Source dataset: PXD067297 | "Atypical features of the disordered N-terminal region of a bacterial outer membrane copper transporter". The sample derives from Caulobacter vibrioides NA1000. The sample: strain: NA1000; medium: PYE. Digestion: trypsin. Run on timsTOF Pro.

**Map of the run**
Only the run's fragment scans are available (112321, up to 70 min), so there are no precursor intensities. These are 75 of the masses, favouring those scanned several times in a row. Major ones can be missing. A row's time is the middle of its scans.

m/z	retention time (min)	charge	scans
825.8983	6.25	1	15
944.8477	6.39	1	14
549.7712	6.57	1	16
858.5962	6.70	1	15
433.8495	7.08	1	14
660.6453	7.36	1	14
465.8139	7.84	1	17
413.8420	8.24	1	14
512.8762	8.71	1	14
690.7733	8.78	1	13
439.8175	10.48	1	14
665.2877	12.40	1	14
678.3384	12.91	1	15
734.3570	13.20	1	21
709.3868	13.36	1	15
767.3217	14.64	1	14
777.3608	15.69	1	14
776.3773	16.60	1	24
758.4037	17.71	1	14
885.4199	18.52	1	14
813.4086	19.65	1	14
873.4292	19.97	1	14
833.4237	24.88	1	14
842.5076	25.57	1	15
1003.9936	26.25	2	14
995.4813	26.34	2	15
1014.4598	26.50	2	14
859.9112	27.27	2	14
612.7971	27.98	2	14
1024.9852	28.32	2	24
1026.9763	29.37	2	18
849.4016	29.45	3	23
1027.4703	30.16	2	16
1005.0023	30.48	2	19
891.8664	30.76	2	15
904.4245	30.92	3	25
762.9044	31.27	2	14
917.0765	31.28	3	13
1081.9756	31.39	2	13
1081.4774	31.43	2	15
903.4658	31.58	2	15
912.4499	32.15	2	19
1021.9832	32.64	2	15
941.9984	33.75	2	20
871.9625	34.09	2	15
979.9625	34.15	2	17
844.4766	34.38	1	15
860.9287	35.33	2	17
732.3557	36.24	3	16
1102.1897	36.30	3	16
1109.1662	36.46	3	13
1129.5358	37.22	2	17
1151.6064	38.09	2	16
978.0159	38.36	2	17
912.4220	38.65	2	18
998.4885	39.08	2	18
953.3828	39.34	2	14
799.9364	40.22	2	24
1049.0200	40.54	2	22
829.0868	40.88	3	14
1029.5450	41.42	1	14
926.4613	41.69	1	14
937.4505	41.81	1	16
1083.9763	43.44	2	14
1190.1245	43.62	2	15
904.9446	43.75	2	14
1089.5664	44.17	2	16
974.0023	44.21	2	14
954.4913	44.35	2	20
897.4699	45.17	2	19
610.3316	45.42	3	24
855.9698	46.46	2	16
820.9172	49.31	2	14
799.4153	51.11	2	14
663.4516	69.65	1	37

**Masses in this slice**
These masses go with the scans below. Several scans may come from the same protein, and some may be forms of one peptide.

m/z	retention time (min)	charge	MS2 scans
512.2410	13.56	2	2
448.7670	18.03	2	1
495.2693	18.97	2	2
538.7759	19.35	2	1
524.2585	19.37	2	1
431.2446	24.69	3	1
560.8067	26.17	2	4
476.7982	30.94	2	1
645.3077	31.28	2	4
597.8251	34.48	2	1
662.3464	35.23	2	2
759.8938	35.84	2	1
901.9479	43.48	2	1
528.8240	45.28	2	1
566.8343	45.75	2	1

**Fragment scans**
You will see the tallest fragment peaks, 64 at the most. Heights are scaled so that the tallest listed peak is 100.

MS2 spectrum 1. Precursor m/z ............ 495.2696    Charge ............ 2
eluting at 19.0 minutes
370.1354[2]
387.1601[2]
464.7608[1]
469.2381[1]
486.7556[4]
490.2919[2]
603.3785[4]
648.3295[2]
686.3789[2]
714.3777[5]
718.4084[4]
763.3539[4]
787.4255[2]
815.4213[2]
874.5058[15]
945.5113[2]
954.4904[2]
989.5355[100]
Interpreted peaks: 490.2919: y4, 603.3785: y5 +I, 718.4084: y6 +D, 874.5058: y7 +R, 387.1601: b3 +DRD, 714.3777: b6 +ITL, 815.4213: b7 +T, 370.1354: b3-NH3, 686.3789: a6, 787.4255: a7, 486.7556: prec-NH3(2+), 989.5355: prec
Peptide call: DRDITLTR
How sure: 0.99

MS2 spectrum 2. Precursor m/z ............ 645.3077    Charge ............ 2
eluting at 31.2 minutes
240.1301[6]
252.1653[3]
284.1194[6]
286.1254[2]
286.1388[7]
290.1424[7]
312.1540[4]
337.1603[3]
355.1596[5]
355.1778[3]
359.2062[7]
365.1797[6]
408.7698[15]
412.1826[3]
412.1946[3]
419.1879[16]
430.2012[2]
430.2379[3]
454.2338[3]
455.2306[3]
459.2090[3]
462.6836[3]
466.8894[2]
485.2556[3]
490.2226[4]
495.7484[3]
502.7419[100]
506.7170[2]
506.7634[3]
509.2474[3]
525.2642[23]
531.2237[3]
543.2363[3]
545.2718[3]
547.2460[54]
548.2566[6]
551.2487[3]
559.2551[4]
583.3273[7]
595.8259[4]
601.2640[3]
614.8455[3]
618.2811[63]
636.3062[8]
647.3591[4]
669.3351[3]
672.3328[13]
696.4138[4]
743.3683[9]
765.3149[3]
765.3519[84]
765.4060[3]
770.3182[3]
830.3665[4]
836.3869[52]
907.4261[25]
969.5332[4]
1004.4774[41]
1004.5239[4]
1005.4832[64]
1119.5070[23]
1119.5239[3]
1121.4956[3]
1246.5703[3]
Interpreted peaks: 290.1424: y2 +DR, 419.1879: y3 +E, 490.2226: y4 +A, 547.2460: y5 +G, 618.2811: y6 +A, 765.3519: y7 +F, 836.3869: y8 +A, 907.4261: y9 +A, 1004.4774: y10 +P, 502.7419: y10(2+), 1119.5070: y11 +D, 286.1388: b3 +GLD, 454.2338: b5 +PA, 525.2642: b6 +A, 672.3328: b7 +F, 743.3683: b8 +A, 551.2487: y11-H2O(2+), 365.1797: b4-H2O, 636.3062: prec-H2O(2+), 355.1596: int(DPAA)
Peptide call: GLDPAAFAGAEDR
How sure: 0.99

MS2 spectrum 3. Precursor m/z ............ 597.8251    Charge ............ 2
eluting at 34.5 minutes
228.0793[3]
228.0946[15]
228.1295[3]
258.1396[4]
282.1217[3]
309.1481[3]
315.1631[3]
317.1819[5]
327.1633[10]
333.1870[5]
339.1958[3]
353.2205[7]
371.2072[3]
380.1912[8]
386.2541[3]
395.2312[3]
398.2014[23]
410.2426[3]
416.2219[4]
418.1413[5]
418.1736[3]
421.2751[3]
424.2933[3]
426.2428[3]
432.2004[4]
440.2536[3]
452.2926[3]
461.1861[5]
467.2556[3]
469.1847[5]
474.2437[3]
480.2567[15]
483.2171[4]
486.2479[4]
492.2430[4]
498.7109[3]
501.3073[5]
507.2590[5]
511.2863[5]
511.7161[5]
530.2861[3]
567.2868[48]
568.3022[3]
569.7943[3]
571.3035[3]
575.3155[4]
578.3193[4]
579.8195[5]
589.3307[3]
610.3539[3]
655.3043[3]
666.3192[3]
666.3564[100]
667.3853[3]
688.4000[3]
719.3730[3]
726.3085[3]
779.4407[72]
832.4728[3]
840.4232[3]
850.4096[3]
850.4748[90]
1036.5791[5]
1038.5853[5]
Interpreted peaks: 333.1870: y3 +GTR, 480.2567: y4 +F, 567.2868: y5 +S, 666.3564: y6 +V, 779.4407: y7 +I, 850.4748: y8 +A, 1036.5791: y10 +SV, 832.4728: y8-H2O, 228.0946: b3-H2O, 327.1633: b4-H2O, 398.2014: b5-H2O, 511.2863: b6-H2O, 610.3539: b7-H2O
Peptide call: GTSVAIVSFGTR
How sure: 0.99

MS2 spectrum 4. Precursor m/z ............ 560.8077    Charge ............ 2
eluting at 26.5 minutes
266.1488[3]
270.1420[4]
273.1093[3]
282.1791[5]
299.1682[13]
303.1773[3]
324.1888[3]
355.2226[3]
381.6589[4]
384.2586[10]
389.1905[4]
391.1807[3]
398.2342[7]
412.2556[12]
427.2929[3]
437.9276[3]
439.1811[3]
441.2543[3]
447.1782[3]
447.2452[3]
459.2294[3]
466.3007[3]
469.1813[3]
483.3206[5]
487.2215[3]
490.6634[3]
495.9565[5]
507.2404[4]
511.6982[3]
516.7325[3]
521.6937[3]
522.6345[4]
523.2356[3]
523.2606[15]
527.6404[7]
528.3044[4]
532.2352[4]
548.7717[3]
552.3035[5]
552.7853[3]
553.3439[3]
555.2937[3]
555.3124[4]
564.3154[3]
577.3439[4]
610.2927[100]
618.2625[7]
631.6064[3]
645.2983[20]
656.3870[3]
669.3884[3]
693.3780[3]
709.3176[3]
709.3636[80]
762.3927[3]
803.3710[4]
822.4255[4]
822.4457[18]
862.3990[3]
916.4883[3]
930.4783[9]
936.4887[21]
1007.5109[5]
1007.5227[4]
Interpreted peaks: 523.2606: y5, 610.2927: y6 +S, 709.3636: y7 +V, 822.4457: y8 +L, 936.4887: y9 +N, 1007.5227: y10 +A, 299.1682: b3 +LAN, 412.2556: b4 +L, 384.2586: a4
Peptide call: LANLVSGGAYR
How sure: 0.99

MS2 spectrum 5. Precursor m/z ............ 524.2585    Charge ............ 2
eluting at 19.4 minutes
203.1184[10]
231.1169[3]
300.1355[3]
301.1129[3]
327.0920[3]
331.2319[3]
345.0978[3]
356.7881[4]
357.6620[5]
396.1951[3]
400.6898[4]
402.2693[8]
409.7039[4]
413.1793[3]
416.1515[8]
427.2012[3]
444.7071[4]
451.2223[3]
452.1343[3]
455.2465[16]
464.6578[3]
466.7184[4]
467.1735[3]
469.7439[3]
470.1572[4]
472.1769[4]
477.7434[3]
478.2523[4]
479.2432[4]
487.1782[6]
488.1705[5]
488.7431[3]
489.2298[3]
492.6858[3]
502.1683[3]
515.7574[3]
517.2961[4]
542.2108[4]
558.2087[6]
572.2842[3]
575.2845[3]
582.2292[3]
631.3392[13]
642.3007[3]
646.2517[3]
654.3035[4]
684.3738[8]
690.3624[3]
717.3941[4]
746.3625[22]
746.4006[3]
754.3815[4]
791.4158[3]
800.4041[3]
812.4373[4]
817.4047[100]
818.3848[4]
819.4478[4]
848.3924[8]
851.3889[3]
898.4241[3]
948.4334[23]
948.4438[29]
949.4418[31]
Interpreted peaks: 331.2319: y3 +ALK, 402.2693: y4 +A, 517.2961: y5 +D, 631.3392: y6 +N, 746.3625: y7 +D, 817.4047: y8 +A, 948.4438: y9 +M, 231.1169: b2 +VM, 646.2517: b6, 400.6898: y8-NH3(2+), 203.1184: a2, 301.1129: int(ADN), 949.4418: y9 13C
Peptide call: VMADNDAALK
How sure: 0.99

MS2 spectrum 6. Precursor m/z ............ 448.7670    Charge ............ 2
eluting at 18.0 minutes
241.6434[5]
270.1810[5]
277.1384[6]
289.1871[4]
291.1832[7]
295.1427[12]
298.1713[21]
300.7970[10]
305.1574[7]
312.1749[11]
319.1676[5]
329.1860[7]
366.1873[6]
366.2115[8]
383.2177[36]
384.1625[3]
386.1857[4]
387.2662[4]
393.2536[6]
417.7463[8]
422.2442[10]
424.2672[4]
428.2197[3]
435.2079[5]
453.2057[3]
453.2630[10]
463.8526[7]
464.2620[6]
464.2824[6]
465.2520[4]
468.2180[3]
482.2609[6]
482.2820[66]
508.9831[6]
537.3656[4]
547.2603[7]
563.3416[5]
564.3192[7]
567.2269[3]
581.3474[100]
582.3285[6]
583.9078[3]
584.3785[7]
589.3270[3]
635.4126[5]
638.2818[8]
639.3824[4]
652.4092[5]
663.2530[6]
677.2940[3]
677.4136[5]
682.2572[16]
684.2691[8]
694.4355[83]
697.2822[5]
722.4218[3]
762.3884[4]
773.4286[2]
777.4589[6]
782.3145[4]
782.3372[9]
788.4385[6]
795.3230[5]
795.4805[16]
Interpreted peaks: 312.1749: y2 +HR, 383.2177: y3 +A, 482.2820: y4 +V, 241.6434: y4(2+), 581.3474: y5 +V, 291.1832: y5(2+), 694.4355: y6 +L, 795.4805: y7 +T, 722.4218: b7, 366.1873: y3-NH3, 465.2520: y4-NH3, 564.3192: y5-NH3, 677.4136: y6-NH3, 777.4589: y7-H2O, 298.1713: b3-H2O, 270.1810: int(VVA)
Peptide call: TTLVVAHR
How sure: 0.99

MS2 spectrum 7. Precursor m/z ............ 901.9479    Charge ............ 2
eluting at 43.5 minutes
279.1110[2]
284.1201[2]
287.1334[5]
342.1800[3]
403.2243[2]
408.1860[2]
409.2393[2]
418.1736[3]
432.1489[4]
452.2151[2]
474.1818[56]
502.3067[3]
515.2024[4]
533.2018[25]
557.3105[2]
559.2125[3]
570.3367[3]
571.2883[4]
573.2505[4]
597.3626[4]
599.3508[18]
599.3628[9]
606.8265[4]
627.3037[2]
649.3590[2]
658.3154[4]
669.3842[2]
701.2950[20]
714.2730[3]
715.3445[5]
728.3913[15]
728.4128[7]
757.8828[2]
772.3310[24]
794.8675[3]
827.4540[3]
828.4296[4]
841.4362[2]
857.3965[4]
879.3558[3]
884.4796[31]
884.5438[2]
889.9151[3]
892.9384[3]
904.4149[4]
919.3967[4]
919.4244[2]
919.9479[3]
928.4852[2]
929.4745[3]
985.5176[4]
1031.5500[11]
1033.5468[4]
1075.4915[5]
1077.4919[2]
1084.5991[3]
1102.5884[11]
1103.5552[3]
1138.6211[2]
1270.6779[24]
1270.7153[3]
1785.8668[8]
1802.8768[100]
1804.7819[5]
Interpreted peaks: 403.2243: y3 +LDR, 502.3067: y4 +V, 599.3508: y5 +P, 728.3913: y6 +E, 827.4540: y7 +V, 884.4796: y8 +G, 1031.5500: y9 +F, 1102.5884: y10 +A, 1270.6779: y12 +PA, 287.1334: b3 +TGQ, 418.1736: b4 +M, 533.2018: b5 +D, 701.2950: b7 +PA, 772.3310: b8 +A, 919.3967: b9 +F, 1075.4915: b11 +GV, 1084.5991: y10-H2O, 892.9384: prec-H2O(2+), 1802.8768: prec
Peptide call: TGQMDPAAFGVEPVLDR
How sure: 0.90

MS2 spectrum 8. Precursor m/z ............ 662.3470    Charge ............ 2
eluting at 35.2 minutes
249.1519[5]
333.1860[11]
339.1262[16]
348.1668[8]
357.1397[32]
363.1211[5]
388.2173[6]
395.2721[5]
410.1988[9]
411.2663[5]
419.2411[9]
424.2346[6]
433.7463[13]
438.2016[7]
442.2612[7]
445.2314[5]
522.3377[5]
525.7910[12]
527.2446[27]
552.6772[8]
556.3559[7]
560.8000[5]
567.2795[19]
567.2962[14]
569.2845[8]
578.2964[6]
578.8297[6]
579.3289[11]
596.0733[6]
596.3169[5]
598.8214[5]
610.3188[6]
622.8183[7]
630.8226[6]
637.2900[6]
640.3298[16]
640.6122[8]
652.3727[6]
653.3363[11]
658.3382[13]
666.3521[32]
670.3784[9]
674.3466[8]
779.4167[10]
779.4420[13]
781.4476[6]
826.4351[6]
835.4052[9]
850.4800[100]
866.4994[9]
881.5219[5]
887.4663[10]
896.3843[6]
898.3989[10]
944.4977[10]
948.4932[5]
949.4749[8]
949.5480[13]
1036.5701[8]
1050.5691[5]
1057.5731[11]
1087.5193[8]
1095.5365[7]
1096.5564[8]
Against scan 3, this peptide measures about 129.04 Da heavier. Recurring here: that scan's y3, y5, y6, y7, y8 and y10.
Interpreted peaks: 333.1860: y3 +GTR, 567.2962: y5 +SF, 666.3521: y6 +V, 779.4420: y7 +I, 850.4800: y8 +A, 949.5480: y9 +V, 1036.5701: y10 +S, 658.3382: b7, 560.8000: y11-NH3(2+), 357.1397: b4-H2O, 527.2446: b6-H2O, 640.3298: b7-H2O, 826.4351: b9-H2O, 653.3363: prec-H2O(2+)
Peptide call: EGTSVAIVSFGTR
How sure: 0.99

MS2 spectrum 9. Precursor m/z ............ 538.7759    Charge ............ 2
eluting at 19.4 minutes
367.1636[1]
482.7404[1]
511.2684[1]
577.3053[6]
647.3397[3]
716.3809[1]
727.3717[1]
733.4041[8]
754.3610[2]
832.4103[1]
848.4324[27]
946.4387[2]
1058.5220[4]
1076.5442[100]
Interpreted peaks: 577.3053: y5, 733.4041: y6 +R, 848.4324: y7 +D, 716.3809: y6-NH3, 946.4387: y8-NH3, 1076.5442: prec
Peptide call: IDDRPSAFR
How sure: 0.90

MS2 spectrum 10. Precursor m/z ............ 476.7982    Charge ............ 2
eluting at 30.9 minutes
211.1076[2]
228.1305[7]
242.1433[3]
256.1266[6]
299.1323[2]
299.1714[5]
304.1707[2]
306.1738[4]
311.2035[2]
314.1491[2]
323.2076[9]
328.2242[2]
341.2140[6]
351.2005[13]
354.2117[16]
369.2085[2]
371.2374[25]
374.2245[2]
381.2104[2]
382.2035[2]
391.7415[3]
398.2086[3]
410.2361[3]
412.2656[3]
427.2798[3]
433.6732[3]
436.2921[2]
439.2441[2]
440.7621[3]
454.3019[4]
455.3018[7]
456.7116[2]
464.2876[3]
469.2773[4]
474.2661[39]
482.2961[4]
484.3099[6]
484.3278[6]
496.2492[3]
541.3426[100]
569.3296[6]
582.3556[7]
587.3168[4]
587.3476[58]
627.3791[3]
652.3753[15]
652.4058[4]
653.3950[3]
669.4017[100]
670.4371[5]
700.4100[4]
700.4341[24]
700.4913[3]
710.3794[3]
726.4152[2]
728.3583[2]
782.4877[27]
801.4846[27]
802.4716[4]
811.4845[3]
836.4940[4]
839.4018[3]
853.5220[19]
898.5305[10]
Interpreted peaks: 371.2374: y3 +PVR, 484.3278: y4 +L, 541.3426: y5 +G, 669.4017: y6 +Q, 782.4877: y7 +I, 391.7415: y7(2+), 853.5220: y8 +A, 469.2773: b5, 582.3556: b6 +L, 354.2117: y3-NH3, 652.3753: y6-NH3, 836.4940: y8-NH3, 299.1714: int(IQG)
Peptide call: VAIQGLPVR
How sure: 0.99

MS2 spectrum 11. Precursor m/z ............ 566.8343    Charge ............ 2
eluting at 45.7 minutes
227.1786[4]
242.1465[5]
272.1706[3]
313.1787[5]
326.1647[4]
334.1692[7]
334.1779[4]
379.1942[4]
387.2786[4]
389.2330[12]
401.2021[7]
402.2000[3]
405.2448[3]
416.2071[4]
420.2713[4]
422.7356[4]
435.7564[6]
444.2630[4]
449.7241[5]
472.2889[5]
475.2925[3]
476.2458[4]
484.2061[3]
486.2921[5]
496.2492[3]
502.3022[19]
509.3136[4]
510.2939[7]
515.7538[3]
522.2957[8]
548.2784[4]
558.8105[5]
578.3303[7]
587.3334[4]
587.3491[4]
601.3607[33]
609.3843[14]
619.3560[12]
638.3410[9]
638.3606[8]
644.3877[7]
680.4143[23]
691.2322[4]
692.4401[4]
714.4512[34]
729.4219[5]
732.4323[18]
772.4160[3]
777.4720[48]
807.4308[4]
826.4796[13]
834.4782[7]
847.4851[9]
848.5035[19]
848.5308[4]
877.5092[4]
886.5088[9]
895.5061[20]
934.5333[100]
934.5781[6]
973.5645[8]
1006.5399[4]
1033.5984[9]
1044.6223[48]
Interpreted peaks: 387.2786: y3 +LVR, 502.3022: y4 +D, 601.3607: y5 +V, 714.4512: y6 +I, 877.5092: y7 +Y, 934.5333: y8 +G, 1033.5984: y9 +V, 334.1779: int(GYI)
Peptide call: VVGYIVDLVR
How sure: 0.99

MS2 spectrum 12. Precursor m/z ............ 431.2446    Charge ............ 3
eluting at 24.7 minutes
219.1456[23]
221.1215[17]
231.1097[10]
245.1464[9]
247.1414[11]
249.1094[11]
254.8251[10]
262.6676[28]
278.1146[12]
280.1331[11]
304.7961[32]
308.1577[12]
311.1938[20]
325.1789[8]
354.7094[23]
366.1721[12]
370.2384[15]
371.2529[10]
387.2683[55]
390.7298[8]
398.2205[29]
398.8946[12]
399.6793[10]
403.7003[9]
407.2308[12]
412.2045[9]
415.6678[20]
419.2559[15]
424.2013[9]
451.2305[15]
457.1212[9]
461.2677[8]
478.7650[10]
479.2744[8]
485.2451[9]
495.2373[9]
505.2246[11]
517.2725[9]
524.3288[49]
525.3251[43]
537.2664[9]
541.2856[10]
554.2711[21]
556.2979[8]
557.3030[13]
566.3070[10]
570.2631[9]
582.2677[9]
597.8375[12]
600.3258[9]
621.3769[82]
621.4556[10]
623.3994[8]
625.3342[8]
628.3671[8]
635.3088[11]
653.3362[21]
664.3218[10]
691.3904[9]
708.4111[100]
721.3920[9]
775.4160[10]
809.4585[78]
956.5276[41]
Interpreted peaks: 387.2683: y3 +LVR, 524.3288: y4 +H, 262.6676: y4(2+), 621.3769: y5 +P, 311.1938: y5(2+), 708.4111: y6 +S, 354.7094: y6(2+), 809.4585: y7 +T, 956.5276: y8 +F, 478.7650: y8(2+), 398.2205: y10(3+) +HV, 691.3904: y6-NH3, 566.3070: b5-H2O, 653.3362: b6-H2O, 247.1414: int(VF), 485.2451: int(HVFT)
Peptide call: VHVFTSPHLVR
How sure: 0.98

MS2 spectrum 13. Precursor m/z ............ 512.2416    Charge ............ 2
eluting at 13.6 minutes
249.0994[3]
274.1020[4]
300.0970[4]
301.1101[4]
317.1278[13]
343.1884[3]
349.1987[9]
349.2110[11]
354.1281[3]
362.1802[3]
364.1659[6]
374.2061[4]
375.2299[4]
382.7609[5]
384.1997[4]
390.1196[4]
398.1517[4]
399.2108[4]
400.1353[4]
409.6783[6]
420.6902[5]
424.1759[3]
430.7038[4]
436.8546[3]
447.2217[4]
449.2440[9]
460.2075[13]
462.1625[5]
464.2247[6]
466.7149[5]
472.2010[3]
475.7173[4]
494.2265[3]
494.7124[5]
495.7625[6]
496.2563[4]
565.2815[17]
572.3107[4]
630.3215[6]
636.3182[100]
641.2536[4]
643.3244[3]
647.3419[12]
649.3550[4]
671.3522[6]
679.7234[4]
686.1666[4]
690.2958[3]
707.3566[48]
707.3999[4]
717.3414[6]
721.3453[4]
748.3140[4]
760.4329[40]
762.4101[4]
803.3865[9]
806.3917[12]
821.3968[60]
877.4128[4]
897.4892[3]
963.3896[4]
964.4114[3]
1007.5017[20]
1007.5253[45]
Interpreted peaks: 349.2110: y3 +TTK, 565.2815: y5 +TD, 636.3182: y6 +A, 707.3566: y7 +A, 821.3968: y8 +N, 317.1278: b3 +AMN, 803.3865: y8-H2O, 300.0970: b3-NH3
Peptide call: AMNAATDTTK
How sure: 0.99

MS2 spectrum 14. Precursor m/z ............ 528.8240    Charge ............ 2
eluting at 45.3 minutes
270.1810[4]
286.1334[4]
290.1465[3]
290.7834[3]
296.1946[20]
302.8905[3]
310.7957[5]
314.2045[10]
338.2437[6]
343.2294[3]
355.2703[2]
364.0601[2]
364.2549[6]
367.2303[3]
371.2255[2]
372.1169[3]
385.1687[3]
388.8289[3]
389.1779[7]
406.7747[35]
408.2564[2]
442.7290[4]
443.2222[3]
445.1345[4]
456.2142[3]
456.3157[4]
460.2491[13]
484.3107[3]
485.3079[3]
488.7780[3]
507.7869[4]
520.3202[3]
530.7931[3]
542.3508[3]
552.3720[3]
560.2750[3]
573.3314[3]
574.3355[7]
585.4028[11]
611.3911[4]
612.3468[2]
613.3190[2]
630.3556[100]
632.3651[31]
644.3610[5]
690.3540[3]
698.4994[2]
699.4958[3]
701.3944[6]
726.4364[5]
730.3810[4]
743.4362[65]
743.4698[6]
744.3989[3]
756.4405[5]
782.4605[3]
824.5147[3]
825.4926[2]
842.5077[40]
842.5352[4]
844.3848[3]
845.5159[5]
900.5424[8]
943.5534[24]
Interpreted peaks: 290.1465: y2 +DR, 460.2491: y4 +VA, 573.3314: y5 +L, 630.3556: y6 +G, 743.4362: y7 +L, 943.5534: y9 +LS, 314.2045: b3 +ILS, 484.3107: b5 +LG, 443.2222: y4-NH3, 612.3468: y6-H2O, 613.3190: y6-NH3, 296.1946: b3-H2O, 456.3157: a5, 270.1810: int(GLV), 371.2255: int(LSLG)
Peptide call: ILSLGLVADR
How sure: 0.99

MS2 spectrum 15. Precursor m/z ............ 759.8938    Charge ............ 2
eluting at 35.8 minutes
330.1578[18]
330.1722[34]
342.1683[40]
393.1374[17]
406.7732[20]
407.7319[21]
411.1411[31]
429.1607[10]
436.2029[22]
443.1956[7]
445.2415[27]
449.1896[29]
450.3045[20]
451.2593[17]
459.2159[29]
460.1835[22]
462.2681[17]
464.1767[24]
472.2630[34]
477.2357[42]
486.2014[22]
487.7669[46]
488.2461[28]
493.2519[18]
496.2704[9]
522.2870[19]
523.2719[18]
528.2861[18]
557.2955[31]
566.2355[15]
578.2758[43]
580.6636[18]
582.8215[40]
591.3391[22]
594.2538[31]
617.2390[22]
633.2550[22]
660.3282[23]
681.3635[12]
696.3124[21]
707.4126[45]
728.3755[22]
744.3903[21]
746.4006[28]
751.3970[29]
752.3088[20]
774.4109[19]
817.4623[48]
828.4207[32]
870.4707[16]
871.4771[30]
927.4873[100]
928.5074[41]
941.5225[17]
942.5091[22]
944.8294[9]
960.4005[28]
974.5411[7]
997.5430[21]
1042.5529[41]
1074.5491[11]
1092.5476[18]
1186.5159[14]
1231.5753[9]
Interpreted peaks: 941.5225: y9, 1042.5529: y10 +T, 330.1722: b3 +DTI, 477.2357: b4 +F, 578.2758: b5 +T, 774.4109: b7 +PV, 528.2861: y5-H2O, 728.3755: y7-NH3, 459.2159: b4-H2O, 751.3970: prec-NH3(2+)
Peptide call: DTIFTPVAQAAQTR
How sure: 0.85

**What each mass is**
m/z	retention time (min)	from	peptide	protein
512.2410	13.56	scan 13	AMNAATDTTK	dxs
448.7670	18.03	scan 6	TTLVVAHR	Fe-S cluster assembly ABC-type transport system, permease and ATPase components (A0A0H3C7S0)
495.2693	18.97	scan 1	DRDITLTR	DUF1993 domain-containing protein (A0A0H3CD32)
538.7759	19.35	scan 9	IDDRPSAFR	dxs
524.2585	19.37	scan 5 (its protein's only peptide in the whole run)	VMADNDAALK	Acetyltransferase (A0A0H3C9M8) (rests on one peptide)
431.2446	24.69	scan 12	VHVFTSPHLVR	Dihydrofolate synthase/folylpolyglutamate synthase (A0A0H3CDY1)
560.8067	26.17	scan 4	LANLVSGGAYR	dxs
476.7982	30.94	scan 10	VAIQGLPVR	dxs
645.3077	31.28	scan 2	GLDPAAFAGAEDR	DUF1993 domain-containing protein (A0A0H3CD32)
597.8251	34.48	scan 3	GTSVAIVSFGTR	dxs
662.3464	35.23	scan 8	EGTSVAIVSFGTR	dxs
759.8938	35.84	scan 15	DTIFTPVAQAAQTR	Fe-S cluster assembly ABC-type transport system, permease and ATPase components (A0A0H3C7S0)
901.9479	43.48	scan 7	TGQMDPAAFGVEPVLDR	MoxR-like ATPase (A0A0H3C7C5)
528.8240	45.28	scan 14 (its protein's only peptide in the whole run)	ILSLGLVADR	Chemotaxis protein CheW (A0A290MIV6) (rests on one peptide)
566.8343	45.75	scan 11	VVGYIVDLVR	MoxR-like ATPase (A0A0H3C7C5)

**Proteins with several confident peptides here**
- Scans 1 and 2: 2 peptides of DUF1993 domain-containing protein (CCNA_03769, A0A0H3CD32). These scans cover residues 102-120 of its 168 residues.
- Scans 3, 4, 8, 9, 10 and 13: 6 peptides of 1-deoxy-D-xylulose-5-phosphate synthase (dxs, B8GXC4). These scans cover residues 160-169, 193-203, 406-414, 466-474 and 502-514 of its 640 residues.
- Scans 6 and 15: 2 peptides of Fe-S cluster assembly ABC-type transport system, permease and ATPase components (CCNA_01374, A0A0H3C7S0). These scans cover residues 138-151 and 588-595 of its 643 residues.
- Scans 7 and 11: 2 peptides of MoxR-like ATPase (CCNA_00601, A0A0H3C7C5). These scans cover residues 198-214 and 233-242 of its 323 residues.